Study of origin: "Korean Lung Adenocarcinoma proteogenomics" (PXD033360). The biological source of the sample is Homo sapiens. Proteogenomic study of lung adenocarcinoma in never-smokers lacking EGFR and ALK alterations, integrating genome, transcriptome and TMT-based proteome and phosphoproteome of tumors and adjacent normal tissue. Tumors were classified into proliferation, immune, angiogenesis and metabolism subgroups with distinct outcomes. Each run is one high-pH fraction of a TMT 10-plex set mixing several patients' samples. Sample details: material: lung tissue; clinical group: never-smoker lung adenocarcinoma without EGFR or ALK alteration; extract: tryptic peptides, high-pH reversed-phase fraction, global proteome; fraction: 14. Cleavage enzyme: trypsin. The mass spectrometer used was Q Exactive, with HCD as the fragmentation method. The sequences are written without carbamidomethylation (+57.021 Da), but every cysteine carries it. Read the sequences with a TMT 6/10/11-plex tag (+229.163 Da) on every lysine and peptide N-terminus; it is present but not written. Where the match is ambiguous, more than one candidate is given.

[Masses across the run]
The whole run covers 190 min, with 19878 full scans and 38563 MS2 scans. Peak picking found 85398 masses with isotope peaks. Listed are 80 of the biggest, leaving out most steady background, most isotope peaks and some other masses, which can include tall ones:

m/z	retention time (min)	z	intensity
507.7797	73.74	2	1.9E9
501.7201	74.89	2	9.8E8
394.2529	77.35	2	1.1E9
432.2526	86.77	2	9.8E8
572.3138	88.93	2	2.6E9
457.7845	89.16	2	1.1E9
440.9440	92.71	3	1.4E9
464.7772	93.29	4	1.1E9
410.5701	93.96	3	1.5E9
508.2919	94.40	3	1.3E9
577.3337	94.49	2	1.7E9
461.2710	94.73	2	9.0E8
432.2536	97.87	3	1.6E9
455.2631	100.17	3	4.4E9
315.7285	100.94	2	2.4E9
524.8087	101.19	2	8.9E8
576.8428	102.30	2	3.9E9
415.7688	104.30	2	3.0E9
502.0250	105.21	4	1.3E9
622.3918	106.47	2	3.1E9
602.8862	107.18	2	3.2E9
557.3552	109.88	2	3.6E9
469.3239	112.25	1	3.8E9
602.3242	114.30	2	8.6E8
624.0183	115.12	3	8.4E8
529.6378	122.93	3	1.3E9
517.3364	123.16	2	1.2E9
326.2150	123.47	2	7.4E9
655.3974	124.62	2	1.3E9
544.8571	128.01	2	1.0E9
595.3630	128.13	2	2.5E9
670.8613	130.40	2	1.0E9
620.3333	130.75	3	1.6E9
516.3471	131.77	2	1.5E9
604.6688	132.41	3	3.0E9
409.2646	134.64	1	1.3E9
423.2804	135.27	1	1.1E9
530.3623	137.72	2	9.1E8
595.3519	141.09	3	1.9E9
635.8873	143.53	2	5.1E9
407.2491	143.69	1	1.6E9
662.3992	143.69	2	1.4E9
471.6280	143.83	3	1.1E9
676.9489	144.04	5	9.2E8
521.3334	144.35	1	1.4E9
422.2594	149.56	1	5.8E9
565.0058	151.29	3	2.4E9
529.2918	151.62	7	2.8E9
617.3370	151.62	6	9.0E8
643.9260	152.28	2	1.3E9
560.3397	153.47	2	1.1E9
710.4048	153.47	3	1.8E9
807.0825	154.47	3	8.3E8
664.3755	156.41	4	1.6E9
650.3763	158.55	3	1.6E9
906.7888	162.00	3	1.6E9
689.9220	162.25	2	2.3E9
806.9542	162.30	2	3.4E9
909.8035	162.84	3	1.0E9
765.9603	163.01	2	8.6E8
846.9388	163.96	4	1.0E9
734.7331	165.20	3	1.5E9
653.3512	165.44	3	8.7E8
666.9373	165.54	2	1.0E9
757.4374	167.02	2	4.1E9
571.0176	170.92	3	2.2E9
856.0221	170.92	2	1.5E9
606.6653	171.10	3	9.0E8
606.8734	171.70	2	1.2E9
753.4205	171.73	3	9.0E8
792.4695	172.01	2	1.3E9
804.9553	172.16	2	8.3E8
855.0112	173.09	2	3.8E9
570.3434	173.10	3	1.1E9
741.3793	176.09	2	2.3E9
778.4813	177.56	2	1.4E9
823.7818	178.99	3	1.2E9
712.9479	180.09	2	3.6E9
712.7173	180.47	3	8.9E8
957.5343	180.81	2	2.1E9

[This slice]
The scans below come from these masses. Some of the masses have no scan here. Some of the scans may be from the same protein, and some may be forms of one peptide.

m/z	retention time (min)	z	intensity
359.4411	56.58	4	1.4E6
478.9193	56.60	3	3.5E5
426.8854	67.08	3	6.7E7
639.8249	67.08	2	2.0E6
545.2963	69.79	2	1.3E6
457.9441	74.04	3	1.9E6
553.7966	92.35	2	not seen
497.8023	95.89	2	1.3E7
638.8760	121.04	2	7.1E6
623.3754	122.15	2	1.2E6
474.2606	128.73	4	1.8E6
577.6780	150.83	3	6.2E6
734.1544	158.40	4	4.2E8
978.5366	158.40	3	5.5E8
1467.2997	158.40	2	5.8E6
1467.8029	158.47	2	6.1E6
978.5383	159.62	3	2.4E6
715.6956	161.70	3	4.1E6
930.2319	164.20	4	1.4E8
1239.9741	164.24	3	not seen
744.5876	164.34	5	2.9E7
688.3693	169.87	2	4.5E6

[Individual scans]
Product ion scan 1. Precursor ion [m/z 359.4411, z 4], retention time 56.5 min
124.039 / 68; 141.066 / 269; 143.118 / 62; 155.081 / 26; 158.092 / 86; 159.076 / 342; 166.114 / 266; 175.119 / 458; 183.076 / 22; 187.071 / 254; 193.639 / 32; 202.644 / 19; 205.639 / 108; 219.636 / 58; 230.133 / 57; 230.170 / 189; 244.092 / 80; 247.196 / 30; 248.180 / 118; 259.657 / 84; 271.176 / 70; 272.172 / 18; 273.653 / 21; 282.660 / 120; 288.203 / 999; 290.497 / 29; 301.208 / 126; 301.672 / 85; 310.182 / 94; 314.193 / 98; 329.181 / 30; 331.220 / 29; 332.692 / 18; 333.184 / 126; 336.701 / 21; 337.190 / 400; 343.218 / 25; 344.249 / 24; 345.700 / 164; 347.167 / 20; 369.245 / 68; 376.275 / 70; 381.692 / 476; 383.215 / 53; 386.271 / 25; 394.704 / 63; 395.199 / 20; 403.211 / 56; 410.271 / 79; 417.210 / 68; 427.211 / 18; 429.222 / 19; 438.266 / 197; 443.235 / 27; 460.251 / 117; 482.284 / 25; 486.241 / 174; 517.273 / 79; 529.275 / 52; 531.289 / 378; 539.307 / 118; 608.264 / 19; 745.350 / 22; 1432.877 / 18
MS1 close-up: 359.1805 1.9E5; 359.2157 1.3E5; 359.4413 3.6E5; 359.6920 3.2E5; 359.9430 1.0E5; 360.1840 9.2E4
Rank 1: RCTDAVGDRR (confidence 99%)
Source protein: Complement component C9 (C9, P02748)
Assignments: 158.092 y1-NH3 | 166.114 y2++ | 175.119 y1 | 193.639 b1++ | 230.170 intact tag | 273.653 b2++ | 301.672 y5++ | 314.193 y2-NH3 | 331.220 y2 | 337.190 y6++ | 381.692 b4++ | 386.271 b1 | 394.704 y7++ | 417.210 b5++ | 429.222 y3-NH3 | 486.241 y4-NH3 | 529.275 b2-NH3 | 745.350 b4-NH3

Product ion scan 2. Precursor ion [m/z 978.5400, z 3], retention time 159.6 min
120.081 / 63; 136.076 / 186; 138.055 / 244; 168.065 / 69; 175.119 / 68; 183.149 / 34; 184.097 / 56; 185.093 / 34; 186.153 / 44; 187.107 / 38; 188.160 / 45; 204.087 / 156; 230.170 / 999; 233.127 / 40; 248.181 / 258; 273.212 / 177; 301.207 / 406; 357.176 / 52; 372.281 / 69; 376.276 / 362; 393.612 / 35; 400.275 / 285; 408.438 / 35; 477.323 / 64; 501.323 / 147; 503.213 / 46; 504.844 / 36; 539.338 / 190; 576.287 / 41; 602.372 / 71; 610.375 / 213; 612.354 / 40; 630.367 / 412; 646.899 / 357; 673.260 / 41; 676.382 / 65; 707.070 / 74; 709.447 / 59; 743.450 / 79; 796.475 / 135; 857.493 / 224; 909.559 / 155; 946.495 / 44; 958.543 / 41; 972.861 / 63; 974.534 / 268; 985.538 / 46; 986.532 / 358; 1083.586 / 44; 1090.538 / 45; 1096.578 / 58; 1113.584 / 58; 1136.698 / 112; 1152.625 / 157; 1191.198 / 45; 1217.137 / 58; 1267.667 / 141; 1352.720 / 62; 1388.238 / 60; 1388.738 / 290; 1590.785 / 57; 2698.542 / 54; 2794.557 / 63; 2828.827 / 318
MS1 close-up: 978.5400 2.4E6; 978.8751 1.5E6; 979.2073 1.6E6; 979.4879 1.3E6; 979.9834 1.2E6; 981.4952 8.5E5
Rank 1: AVTELNEPLSNEDRNLLSVAYK (confidence 99%)
Source protein: 14-3-3 protein eta (YWHAH, Q04917)
Assignments: 136.076 immonium Y | 187.107 internal SV | 230.170 intact tag | 273.212 a1 | 301.207 b1 | 357.176 internal ELN | 372.281 a2 | 376.276 y1 | 400.275 b2 | 501.323 b3 | 539.338 y2 | 602.372 a4 | 610.375 y3 | 612.354 b4-H2O | 630.367 b4 | 646.899 y9++ | 709.447 y4 | 743.450 b5 | 796.475 y5 | 857.493 b6 | 909.559 y6 | 958.543 a7 | 972.861 prec-NH3+++ | 974.534 y15++ | 986.532 b7 | 1083.586 b8 | 1136.698 y8 | 1152.625 y18++ | 1217.137 y19++ | 1267.667 y20++

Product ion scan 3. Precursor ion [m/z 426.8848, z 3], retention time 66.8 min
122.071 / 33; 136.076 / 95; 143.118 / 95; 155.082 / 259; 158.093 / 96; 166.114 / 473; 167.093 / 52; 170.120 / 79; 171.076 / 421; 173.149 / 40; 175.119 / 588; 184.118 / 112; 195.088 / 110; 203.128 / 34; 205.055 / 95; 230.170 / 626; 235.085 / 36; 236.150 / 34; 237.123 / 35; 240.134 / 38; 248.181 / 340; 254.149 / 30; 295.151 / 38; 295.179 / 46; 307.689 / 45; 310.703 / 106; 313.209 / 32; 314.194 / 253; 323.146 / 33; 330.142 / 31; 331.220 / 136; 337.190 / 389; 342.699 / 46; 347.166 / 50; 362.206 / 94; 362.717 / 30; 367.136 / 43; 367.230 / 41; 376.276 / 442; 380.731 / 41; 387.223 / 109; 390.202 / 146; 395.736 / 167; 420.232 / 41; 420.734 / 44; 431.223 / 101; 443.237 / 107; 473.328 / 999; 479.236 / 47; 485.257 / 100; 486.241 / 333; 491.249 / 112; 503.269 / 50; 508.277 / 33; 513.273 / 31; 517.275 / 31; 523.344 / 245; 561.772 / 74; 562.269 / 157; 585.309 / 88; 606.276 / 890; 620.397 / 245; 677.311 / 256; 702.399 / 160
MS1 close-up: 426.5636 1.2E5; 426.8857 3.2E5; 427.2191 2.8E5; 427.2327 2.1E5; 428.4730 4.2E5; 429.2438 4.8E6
Relative to scan 1, the neutral mass is about 156.10 Da lighter. The peaks in common include that scan's y1, y2, y2++ and y6++.
Rank 1: CTDAVGDRR (confidence 99%)
Source protein: Complement component C9 (C9, P02748)
Assignments: 158.093 y1-NH3 | 166.114 y2++ | 175.119 y1 | 230.170 intact tag | 313.209 y2-H2O | 314.194 y2-NH3 | 331.220 y2 | 337.190 y6++ | 362.206 a1 | 390.202 b1 | 485.257 y4-H2O | 486.241 y4-NH3 | 491.249 b2 | 503.269 y4 | 585.309 y5-NH3 | 606.276 b3 | 677.311 b4

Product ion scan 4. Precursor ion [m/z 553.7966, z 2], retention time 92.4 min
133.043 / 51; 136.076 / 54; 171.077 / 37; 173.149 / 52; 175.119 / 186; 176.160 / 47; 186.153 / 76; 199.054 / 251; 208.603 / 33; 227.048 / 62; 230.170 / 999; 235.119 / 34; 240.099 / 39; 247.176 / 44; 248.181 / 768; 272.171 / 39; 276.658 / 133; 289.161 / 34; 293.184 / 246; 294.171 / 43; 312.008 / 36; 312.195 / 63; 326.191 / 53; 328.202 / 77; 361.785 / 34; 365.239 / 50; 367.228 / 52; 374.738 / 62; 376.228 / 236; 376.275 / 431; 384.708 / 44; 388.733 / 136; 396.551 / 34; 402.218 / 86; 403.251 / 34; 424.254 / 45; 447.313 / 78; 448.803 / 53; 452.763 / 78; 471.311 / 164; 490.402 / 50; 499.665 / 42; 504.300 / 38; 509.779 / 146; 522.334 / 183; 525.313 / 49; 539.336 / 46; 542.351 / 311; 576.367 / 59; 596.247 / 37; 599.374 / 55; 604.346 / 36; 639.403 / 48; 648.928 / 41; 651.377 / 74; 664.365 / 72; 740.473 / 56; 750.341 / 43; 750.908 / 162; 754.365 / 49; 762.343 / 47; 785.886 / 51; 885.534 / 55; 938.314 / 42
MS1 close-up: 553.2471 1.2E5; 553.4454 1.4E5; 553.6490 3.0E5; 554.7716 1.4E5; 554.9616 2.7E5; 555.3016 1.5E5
Rank 1: none found

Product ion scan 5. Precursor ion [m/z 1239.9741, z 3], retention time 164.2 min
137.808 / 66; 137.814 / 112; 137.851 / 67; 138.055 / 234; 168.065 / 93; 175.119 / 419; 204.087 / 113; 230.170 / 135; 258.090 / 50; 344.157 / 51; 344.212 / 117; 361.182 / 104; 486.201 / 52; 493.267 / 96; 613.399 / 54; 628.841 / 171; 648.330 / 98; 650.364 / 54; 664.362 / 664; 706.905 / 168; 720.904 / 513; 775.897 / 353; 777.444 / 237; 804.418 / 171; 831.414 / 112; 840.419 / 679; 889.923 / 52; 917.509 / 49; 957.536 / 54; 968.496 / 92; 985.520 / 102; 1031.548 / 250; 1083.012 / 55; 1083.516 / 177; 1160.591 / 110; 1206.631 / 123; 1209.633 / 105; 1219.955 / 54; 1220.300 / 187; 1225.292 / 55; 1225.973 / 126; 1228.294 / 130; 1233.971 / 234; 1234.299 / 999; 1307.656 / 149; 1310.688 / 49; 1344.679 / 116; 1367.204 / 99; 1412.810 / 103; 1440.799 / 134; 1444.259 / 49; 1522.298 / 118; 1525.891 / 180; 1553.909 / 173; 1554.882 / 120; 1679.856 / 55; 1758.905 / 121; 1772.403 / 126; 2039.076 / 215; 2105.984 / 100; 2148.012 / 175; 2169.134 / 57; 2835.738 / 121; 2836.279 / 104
Rank 1: NIRENEITGALLPCLDESRFENLGVSSLGER (confidence 99%)
Source protein: Deoxynucleoside triphosphate triphosphohydrolase SAMHD1 (SAMHD1, Q9Y3Z3)
Assignments: 175.119 y1 | 230.170 intact tag | 258.090 internal PC | 344.157 y3-NH3 | 344.212 b1 | 361.182 y3 | 486.201 internal PCLD | 493.267 b6++ | 613.399 b3 | 628.841 b9++ | 648.330 y6 | 664.362 b10++ | 720.904 b11++ | 775.897 y14++ | 777.444 b12++ | 804.418 y8 | 831.414 y15-H2O++ | 840.419 y15++ | 917.509 y9 | 957.536 a6 | 968.496 b6-NH3 | 985.520 b6 | 1031.548 y10 | 1083.012 y19++ | 1160.591 y11 | 1233.971 prec-H2O+++ | 1234.299 prec-NH3+++ | 1307.656 y12 | 1310.688 b10-NH3 | 1367.204 y25++ | 1412.810 a11 | 1440.799 b11 | 1772.403 b30++ | 2039.076 b16 | 2148.012 y19-NH3

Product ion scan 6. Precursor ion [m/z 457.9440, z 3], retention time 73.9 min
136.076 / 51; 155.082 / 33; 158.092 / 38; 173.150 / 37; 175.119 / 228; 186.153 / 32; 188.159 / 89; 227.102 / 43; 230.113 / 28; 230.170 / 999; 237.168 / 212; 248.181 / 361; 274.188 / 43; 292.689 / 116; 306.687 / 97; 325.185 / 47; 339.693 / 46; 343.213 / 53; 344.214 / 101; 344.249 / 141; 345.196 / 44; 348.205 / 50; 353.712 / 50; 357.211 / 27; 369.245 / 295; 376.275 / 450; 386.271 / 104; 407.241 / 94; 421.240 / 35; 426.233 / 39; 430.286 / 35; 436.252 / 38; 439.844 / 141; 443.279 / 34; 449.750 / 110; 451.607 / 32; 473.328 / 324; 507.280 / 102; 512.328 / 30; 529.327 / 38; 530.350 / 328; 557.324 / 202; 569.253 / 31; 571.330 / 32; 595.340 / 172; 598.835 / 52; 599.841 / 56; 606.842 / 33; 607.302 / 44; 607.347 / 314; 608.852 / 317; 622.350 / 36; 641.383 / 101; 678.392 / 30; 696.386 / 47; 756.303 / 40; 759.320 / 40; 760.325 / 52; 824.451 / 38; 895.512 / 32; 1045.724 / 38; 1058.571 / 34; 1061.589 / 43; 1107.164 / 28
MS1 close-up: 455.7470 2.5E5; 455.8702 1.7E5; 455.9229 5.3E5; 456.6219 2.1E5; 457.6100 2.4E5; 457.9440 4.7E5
Rank 1: RPETQGPK as its M+1 isotope (confidence 99%)
Source protein: Matrix metalloproteinase-28 (MMP28, Q9H239)
Assignments: 230.170 intact tag | 237.168 y2++ | 306.687 b3++ | 348.205 b4-H2O++ | 357.211 b4++ | 376.275 y1 | 386.271 b1 | 421.240 b5++ | 449.750 b6++ | 451.607 prec-H2O+++ | 473.328 y2 | 530.350 y3 | 595.340 b3-NH3 | 641.383 y4-NH3 | 696.386 b4-NH3 | 824.451 b5-NH3

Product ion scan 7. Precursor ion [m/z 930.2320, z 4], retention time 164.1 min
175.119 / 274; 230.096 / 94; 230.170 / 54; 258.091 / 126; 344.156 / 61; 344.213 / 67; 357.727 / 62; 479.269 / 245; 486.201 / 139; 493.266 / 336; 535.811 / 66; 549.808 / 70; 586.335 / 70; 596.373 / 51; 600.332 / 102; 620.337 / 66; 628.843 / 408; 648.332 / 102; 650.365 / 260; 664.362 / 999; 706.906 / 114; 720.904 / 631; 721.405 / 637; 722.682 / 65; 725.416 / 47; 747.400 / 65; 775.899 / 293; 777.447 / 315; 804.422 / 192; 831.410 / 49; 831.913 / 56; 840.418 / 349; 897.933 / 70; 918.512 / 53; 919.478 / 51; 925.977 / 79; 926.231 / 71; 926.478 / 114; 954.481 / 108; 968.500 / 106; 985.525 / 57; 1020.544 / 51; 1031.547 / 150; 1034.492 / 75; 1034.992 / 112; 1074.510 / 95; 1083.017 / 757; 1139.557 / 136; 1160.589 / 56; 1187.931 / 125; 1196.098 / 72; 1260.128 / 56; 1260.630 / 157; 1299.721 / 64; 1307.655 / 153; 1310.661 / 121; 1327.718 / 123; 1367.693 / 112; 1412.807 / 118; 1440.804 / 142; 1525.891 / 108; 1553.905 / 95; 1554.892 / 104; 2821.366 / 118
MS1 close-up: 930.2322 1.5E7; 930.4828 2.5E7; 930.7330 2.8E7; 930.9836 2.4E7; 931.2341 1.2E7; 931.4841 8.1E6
The same neutral mass as scan 5, at another charge and at about the same time. Shared peaks include scan 5's y6, y8, y10, y11, y12, y14++, y15++ and y19++.
Rank 1: NIRENEITGALLPCLDESRFENLGVSSLGER (confidence 99%)
Source protein: Deoxynucleoside triphosphate triphosphohydrolase SAMHD1 (SAMHD1, Q9Y3Z3)
Assignments: 175.119 y1 | 230.096 internal PC-CO | 230.170 intact tag | 258.091 internal PC | 344.156 y3-NH3 | 344.213 b1 | 486.201 internal PCLD | 493.266 b6++ | 549.808 b7++ | 596.373 b3-NH3 | 600.332 b8++ | 628.843 b9++ | 648.332 y6 | 664.362 b10++ | 720.904 b11++ | 721.405 b11++ iso1 | 725.416 b4-NH3 | 747.400 y7 | 775.899 y14++ | 777.447 b12++ | 804.422 y8 | 831.410 y15-H2O++ | 831.913 y15-NH3++ | 840.418 y15++ | 897.933 y16++ | 925.977 prec-NH3++++ | 926.231 prec-NH3++++ iso1 | 926.478 prec-NH3++++ iso2 | 954.481 y17++ | 968.500 b6-NH3 | 985.525 b6 | 1031.547 y10 | 1034.492 y18++ | 1034.992 y18++ iso1 | 1074.510 y19-NH3++ | 1083.017 y19++ | 1139.557 y20++ | 1160.589 y11 | 1196.098 y21++ | 1260.128 y23++ | 1260.630 y23++ iso1 | 1299.721 a10 | 1307.655 y12 | 1310.661 y24++ | 1327.718 b10 | 1412.807 a11 | 1440.804 b11

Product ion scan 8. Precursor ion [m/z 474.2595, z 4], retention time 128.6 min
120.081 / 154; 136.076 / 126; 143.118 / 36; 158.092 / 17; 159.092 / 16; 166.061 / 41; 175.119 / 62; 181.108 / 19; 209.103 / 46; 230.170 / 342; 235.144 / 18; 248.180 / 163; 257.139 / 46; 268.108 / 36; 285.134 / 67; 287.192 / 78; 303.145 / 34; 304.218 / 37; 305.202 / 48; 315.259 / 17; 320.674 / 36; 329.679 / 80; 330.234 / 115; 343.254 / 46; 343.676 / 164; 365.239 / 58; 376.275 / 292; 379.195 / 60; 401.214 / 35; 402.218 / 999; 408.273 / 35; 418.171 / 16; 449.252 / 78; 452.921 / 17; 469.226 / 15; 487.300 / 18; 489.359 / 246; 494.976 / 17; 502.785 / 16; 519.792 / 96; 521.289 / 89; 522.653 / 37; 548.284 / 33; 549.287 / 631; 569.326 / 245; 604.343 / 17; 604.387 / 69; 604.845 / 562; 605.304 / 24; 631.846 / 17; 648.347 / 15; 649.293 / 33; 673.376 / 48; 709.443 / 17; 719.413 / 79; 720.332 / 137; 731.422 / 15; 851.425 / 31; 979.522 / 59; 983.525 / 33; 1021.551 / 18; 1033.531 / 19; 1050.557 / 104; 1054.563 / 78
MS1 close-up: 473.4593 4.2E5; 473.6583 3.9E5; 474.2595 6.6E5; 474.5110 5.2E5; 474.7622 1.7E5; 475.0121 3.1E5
Rank 1: GN(deam)FHAVYRDDLK (confidence 99%)
Source protein: Protein S100-A8 (S100A8, P05109)
Assignments: 120.081 immonium F | 136.076 immonium Y | 181.108 internal HA-CO | 209.103 internal HA | 230.170 intact tag | 257.139 internal FH-CO | 285.134 internal FH | 287.192 b1 | 343.676 b4++ | 376.275 y1 | 379.195 b5++ | 402.218 b2 | 449.252 y9+++ | 469.226 b10+++ | 489.359 y2 | 519.792 y6++ | 521.289 a3 | 549.287 b3 | 569.326 y7++ | 604.387 y3 | 604.845 y8++ | 673.376 y9++ | 719.413 y4 | 1021.551 y6-NH3

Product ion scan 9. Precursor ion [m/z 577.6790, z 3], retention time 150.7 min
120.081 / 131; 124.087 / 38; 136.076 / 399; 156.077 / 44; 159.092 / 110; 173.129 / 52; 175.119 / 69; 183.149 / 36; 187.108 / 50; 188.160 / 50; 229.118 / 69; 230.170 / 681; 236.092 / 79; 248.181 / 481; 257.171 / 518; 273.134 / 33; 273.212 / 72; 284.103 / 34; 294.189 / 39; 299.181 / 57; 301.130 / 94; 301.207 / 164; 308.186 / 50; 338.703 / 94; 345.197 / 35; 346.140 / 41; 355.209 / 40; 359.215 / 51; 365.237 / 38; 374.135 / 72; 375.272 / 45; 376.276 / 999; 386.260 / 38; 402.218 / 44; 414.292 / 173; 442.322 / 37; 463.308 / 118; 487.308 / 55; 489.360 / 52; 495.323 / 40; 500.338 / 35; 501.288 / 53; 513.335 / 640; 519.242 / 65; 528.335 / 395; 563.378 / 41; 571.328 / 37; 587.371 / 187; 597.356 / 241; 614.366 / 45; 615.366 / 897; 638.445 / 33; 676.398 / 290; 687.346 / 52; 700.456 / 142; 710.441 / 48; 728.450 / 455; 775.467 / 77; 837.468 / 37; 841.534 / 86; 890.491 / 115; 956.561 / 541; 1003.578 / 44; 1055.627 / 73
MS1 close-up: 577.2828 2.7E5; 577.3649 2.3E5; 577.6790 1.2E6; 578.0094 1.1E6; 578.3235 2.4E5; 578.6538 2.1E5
Rank 1: ALNSIIDVYHK (confidence 99%)
Source protein: Protein S100-A8 (S100A8, P05109)
Assignments: 136.076 immonium Y | 229.118 internal ID | 230.170 intact tag | 257.171 y2++ | 273.134 internal YH-CO | 273.212 a1 | 301.130 internal YH | 301.207 b1 | 338.703 y3++ | 376.276 y1 | 414.292 b2 | 495.323 y2-H2O | 500.338 a3 | 513.335 y2 | 528.335 b3 | 587.371 a4 | 597.356 b4-H2O | 615.366 b4 | 676.398 y3 | 700.456 a5 | 710.441 b5-H2O | 728.450 b5 | 775.467 y4 | 841.534 b6 | 890.491 y5 | 956.561 b7 | 1003.578 y6 | 1055.627 b8

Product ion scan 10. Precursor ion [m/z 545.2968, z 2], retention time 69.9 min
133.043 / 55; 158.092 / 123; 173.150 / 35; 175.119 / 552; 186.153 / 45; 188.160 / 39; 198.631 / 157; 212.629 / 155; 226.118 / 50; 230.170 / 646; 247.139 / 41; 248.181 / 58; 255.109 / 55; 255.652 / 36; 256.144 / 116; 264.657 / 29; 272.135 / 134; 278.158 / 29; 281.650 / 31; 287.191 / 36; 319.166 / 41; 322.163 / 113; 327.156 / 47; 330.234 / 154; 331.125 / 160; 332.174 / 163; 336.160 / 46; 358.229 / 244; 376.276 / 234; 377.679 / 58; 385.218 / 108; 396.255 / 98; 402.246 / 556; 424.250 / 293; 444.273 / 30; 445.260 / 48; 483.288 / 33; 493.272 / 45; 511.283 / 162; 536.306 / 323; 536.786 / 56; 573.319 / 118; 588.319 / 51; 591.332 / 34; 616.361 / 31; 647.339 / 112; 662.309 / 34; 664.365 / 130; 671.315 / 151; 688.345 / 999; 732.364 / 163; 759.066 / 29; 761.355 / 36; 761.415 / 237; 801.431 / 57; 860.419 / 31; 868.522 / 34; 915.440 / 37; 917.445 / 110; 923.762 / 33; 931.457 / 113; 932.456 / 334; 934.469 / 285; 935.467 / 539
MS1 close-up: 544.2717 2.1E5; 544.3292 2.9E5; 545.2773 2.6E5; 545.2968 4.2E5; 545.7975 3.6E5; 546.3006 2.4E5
Rank 1: QSQDLNR (confidence 95%)
Source protein: Mitochondrial fission regulator 1-like (MTFR1L, Q9H019)
Assignments: 158.092 y1-NH3 | 175.119 y1 | 230.170 intact tag | 272.135 y2-NH3 | 330.234 a1 | 331.125 internal SQD | 358.229 b1 | 385.218 y3-NH3 | 402.246 y3 | 445.260 b2 | 536.786 prec-NH3++ | 573.319 b3 | 671.315 b4-NH3 | 688.345 b4 | 732.364 y6 | 801.431 b5

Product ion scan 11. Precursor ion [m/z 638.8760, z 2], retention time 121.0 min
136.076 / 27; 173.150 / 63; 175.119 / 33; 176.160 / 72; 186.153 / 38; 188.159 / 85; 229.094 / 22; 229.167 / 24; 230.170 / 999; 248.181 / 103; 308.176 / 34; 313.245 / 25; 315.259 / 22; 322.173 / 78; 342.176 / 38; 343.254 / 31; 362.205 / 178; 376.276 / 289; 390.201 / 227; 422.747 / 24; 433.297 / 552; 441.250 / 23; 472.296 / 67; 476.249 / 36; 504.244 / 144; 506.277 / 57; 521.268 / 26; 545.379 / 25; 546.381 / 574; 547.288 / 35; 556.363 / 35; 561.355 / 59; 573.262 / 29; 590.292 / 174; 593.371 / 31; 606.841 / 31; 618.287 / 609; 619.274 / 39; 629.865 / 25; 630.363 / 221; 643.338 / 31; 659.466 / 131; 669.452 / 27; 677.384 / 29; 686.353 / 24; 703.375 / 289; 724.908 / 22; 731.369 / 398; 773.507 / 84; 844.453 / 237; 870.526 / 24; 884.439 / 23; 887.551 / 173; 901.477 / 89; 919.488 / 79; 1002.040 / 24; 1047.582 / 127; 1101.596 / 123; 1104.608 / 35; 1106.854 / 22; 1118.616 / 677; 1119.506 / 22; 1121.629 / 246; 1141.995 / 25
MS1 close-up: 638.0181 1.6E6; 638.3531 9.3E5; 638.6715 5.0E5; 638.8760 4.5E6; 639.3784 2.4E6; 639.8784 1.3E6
Rank 1: CNNILGK (confidence 99%)
Source protein: LIM domain only protein 7 (LMO7, Q8WWI1)
Assignments: 229.094 internal NN | 230.170 intact tag | 342.176 internal NNI | 362.205 a1 | 376.276 y1 | 390.201 b1 | 433.297 y2 | 476.249 a2 | 504.244 b2 | 546.381 y3 | 590.292 a3 | 618.287 b3 | 629.865 prec-H2O++ | 630.363 prec-NH3++ | 659.466 y4 | 703.375 a4 | 731.369 b4 | 773.507 y5 | 844.453 b5 | 870.526 y6-NH3 | 887.551 y6 | 901.477 b6

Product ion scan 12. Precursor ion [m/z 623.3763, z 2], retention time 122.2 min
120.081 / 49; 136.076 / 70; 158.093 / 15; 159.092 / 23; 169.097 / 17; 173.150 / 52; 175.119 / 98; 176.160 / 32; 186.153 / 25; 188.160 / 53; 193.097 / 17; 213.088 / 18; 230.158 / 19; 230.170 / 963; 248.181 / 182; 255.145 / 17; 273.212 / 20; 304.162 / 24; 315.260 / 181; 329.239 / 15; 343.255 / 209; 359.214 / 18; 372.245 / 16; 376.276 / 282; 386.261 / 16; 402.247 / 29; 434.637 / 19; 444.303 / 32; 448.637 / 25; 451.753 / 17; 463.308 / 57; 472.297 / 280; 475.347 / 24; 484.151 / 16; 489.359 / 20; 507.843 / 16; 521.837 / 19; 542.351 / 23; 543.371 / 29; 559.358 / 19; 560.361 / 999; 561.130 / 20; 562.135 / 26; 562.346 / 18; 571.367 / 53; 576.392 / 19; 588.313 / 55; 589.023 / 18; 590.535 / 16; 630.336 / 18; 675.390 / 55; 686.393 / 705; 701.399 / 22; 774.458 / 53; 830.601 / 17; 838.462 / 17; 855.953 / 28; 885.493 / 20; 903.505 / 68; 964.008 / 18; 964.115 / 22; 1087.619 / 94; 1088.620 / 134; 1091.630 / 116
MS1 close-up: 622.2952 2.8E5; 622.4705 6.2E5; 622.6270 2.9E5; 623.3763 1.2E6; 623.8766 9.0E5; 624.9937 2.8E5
Rank 1: IEVDPSK (confidence 80%) or LEVDPSK (confidence 20%)
The sequence fits with Ile and with Leu.
Source protein: Vacuolar protein sorting-associated protein 54 (VPS54, Q9P1Q0) (or a close relative)
Assignments (first sequence): 213.088 internal DP | 230.170 intact tag | 315.260 a1 | 343.255 b1 | 376.276 y1 | 444.303 a2 | 463.308 y2 | 472.297 b2 | 542.351 y3-H2O | 543.371 a3 | 560.361 y3 | 571.367 b3 | 675.390 y4 | 686.393 b4 | 774.458 y5 | 885.493 y6-H2O | 903.505 y6

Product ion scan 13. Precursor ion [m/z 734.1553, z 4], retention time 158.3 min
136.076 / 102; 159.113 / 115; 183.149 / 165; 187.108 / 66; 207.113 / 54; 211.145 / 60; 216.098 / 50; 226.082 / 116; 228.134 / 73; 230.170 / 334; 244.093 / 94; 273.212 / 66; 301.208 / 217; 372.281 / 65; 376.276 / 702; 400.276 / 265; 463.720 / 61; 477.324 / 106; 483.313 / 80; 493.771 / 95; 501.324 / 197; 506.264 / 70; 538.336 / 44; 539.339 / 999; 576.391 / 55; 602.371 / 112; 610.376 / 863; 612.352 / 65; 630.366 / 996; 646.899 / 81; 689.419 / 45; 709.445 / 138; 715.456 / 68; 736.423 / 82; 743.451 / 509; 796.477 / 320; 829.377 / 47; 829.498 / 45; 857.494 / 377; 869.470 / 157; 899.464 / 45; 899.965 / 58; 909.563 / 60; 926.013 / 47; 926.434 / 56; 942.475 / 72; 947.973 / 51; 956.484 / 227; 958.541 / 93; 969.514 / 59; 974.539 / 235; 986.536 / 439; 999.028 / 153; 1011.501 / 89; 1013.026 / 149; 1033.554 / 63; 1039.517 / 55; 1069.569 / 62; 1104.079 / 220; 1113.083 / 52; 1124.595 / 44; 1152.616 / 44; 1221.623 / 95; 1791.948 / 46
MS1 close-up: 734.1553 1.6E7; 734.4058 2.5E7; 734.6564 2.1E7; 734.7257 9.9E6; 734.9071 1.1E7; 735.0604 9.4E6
The same neutral mass as scan 2, at another charge. The peaks in common include that scan's y2, y3, y4, y5, y6, y9++, y15++ and y18++.
Rank 1: AVTELNEPLSNEDRNLLSVAYK (confidence 99%)
Source protein: 14-3-3 protein eta (YWHAH, Q04917)
Assignments: 136.076 immonium Y | 159.113 internal SV-CO | 183.149 internal PL-CO | 187.108 internal SV | 211.145 internal PL | 216.098 internal NE-CO | 226.082 internal NE-H2O | 228.134 internal LN | 230.170 intact tag | 244.093 internal NE | 273.212 a1 | 301.208 b1 | 372.281 a2 | 376.276 y1 | 400.276 b2 | 483.313 b3-H2O | 501.324 b3 | 539.339 y2 | 602.371 a4 | 610.376 y3 | 612.352 b4-H2O | 630.366 b4 | 646.899 y9++ | 709.445 y4 | 715.456 a5 | 743.451 b5 | 796.477 y5 | 829.498 a6 | 857.494 b6 | 869.470 y13++ | 899.464 b14++ | 899.965 b14++ iso1 | 909.563 y6 | 926.013 y14++ | 947.973 b15-NH3++ | 956.484 b15++ | 958.541 a7 | 969.514 b7-NH3 | 974.539 y15++ | 986.536 b7 | 1013.026 b16++ | 1069.569 b17++ | 1104.079 b18-H2O++ | 1113.083 b18++ | 1152.616 y18++

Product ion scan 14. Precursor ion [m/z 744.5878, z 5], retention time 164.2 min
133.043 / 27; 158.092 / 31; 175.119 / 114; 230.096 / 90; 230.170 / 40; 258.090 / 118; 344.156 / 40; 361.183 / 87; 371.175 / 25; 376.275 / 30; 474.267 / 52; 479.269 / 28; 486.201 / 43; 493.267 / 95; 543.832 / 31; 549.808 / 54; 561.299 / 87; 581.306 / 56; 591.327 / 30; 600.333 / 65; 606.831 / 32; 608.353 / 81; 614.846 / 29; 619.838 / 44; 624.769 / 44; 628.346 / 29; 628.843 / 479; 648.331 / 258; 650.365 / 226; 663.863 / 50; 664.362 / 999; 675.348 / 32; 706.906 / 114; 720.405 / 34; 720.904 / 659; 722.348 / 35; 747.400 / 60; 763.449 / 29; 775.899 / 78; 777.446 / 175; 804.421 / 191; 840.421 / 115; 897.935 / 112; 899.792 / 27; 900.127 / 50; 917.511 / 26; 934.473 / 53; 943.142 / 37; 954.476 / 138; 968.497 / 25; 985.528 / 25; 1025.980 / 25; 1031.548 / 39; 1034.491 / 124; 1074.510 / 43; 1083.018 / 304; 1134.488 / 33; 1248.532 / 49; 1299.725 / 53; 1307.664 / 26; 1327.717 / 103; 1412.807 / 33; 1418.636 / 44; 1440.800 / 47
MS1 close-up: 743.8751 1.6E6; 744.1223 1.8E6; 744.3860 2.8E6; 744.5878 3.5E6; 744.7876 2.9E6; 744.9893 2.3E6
Rank 1: NIRENEITGALLPCLDESRFENLGVSSLGER as its M+1 isotope (confidence 99%)
Source protein: Deoxynucleoside triphosphate triphosphohydrolase SAMHD1 (SAMHD1, Q9Y3Z3)
Assignments: 133.043 immonium C(cam) | 158.092 y1-NH3 | 175.119 y1 | 230.096 internal PC-CO | 230.170 intact tag | 258.090 internal PC | 344.156 y3-NH3 | 361.183 y3 | 371.175 internal LPC | 474.267 y4 | 486.201 internal PCLD | 493.267 b6++ | 549.808 b7++ | 561.299 y5 | 591.327 b8-H2O++ | 600.333 b8++ | 619.838 b9-H2O++ | 628.843 b9++ | 648.331 y6 | 664.362 b10++ | 720.904 b11++ | 722.348 y19+++ | 747.400 y7 | 775.899 y14++ | 777.446 b12++ | 804.421 y8 | 840.421 y15++ | 897.935 y16++ | 917.511 y9 | 934.473 b22+++ | 954.476 y17++ | 968.497 b6-NH3 | 985.528 b6 | 1025.980 y18-NH3++ | 1031.548 y10 | 1034.491 y18++ | 1074.510 y19-NH3++ | 1083.018 y19++ | 1299.725 a10 | 1307.664 y12 | 1327.717 b10 | 1412.807 a11 | 1440.800 b11

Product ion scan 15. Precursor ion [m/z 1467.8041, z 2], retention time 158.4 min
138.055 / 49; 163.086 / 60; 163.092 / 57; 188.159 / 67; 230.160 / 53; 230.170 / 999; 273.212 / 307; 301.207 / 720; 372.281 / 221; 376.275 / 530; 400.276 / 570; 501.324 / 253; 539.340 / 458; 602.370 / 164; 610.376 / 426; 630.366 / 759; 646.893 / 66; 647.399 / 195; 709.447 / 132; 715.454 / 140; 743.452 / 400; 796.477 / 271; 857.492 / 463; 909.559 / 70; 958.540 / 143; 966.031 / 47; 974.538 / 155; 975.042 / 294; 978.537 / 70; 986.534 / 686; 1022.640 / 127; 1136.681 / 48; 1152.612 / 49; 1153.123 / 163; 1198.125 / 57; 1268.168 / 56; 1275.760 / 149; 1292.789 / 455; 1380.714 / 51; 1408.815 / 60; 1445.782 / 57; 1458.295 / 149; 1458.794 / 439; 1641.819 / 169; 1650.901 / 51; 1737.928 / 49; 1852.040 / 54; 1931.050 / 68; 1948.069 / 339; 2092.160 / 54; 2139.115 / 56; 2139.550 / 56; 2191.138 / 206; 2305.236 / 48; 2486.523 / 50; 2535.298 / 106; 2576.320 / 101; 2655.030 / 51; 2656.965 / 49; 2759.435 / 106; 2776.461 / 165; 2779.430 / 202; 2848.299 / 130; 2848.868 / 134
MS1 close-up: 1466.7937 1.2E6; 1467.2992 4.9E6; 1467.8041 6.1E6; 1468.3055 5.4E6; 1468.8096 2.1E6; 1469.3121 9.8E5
Rank 1: AVTELNEPLSNEDRNLLSVAYK as its M+1 isotope (confidence 99%)
Source protein: 14-3-3 protein eta (YWHAH, Q04917)
Assignments: 230.170 intact tag | 273.212 a1 | 301.207 b1 | 372.281 a2 | 376.275 y1 | 400.276 b2 | 501.324 b3 | 539.340 y2 | 602.370 a4 | 610.376 y3 | 630.366 b4 | 709.447 y4 | 715.454 a5 | 743.452 b5 | 796.477 y5 | 857.492 b6 | 909.559 y6 | 958.540 a7 | 966.031 y15-NH3++ | 974.538 y15++ | 975.042 y15++ iso1 | 986.534 b7 | 1022.640 y7 | 1136.681 y8 | 1275.760 y9-NH3 | 1292.789 y9 | 1380.714 b11-NH3 | 1458.295 prec-H2O++ | 1458.794 prec-NH3++ | 1641.819 b13 | 1650.901 y12 | 1737.928 y13 | 1931.050 y15-NH3 | 1948.069 y15 | 2191.138 y17

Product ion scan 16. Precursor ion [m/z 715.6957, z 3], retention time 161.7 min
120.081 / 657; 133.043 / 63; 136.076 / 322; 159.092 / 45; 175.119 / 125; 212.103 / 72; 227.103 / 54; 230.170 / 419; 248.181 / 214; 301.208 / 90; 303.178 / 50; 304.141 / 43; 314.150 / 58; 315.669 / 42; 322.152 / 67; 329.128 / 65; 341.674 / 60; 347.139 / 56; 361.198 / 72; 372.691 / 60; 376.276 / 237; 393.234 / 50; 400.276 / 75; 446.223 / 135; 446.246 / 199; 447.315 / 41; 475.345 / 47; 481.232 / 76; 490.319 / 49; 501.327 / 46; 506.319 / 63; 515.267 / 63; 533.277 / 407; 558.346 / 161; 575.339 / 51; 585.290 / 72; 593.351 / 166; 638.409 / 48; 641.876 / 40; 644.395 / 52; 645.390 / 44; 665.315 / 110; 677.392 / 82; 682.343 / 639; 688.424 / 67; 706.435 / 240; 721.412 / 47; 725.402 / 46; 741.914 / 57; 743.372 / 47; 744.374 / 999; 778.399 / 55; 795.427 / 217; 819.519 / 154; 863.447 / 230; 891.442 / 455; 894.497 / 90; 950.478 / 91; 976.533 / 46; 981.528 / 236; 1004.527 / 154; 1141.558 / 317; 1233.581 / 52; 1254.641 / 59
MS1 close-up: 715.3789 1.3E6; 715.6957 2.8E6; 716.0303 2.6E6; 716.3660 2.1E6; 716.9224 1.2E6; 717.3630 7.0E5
Rank 1: TDSPNFLCSVLPSHWR (confidence 99%)
Source protein: Runt-related transcription factor 3 (RUNX3, Q13761) (or a close relative)
Assignments: 120.081 immonium F | 133.043 immonium C(cam) | 159.092 immonium W | 175.119 y1 | 212.103 internal PN | 230.170 intact tag | 304.141 internal PSH-H2O | 322.152 internal PSH | 329.128 internal CSV-H2O | 341.674 y5++ | 347.139 internal CSV | 361.198 y2 | 446.246 b2 | 481.232 y3-NH3 | 515.267 b3-H2O | 533.277 b3 | 585.290 y4 | 665.315 y5-NH3 | 682.343 y5 | 744.374 b5 | 778.399 y6-NH3 | 795.427 y6 | 863.447 a6 | 891.442 b6 | 894.497 y7 | 976.533 a7 | 981.528 y8 | 1004.527 b7 | 1141.558 y9 | 1233.581 b9-H2O | 1254.641 y10

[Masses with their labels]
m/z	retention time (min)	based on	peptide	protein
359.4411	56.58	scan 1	RCTDAVGDRR	C9
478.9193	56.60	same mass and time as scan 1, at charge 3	RCTDAVGDRR	C9
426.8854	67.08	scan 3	CTDAVGDRR	C9
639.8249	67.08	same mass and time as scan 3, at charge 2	CTDAVGDRR	C9
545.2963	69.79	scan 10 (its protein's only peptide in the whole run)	QSQDLNR	MTFR1L (rests on one peptide)
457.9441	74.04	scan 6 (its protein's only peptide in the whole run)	RPETQGPK as its M+1 isotope	MMP28 (rests on one peptide)
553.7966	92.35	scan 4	unknown	-
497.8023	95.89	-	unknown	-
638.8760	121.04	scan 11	CNNILGK	LMO7
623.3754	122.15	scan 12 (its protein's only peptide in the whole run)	IEVDPSK (I or L uncertain)	VPS54 (or a close relative) (rests on one peptide)
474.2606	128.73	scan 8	GN(deam)FHAVYRDDLK	S100A8
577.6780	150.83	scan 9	ALNSIIDVYHK	S100A8
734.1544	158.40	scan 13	AVTELNEPLSNEDRNLLSVAYK	YWHAH
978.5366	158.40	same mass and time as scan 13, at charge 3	AVTELNEPLSNEDRNLLSVAYK	YWHAH
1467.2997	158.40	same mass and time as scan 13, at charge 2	AVTELNEPLSNEDRNLLSVAYK	YWHAH
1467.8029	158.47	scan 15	AVTELNEPLSNEDRNLLSVAYK as its M+1 isotope	YWHAH
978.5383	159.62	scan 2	AVTELNEPLSNEDRNLLSVAYK	YWHAH
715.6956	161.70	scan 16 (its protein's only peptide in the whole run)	TDSPNFLCSVLPSHWR	RUNX3 (or a close relative) (rests on one peptide)
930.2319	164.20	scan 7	NIRENEITGALLPCLDESRFENLGVSSLGER	SAMHD1
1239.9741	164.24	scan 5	NIRENEITGALLPCLDESRFENLGVSSLGER	SAMHD1
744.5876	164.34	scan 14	NIRENEITGALLPCLDESRFENLGVSSLGER as its M+1 isotope	SAMHD1
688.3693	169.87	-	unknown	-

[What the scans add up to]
- Scans 1 and 3: 2 peptides of Complement component C9 (C9, P02748). These scans cover residues 77-86 of its 559 residues.
- Scans 8 and 9: 2 peptides of Protein S100-A8 (S100A8, P05109). These scans cover residues 8-18 and 24-35 of its 93 residues.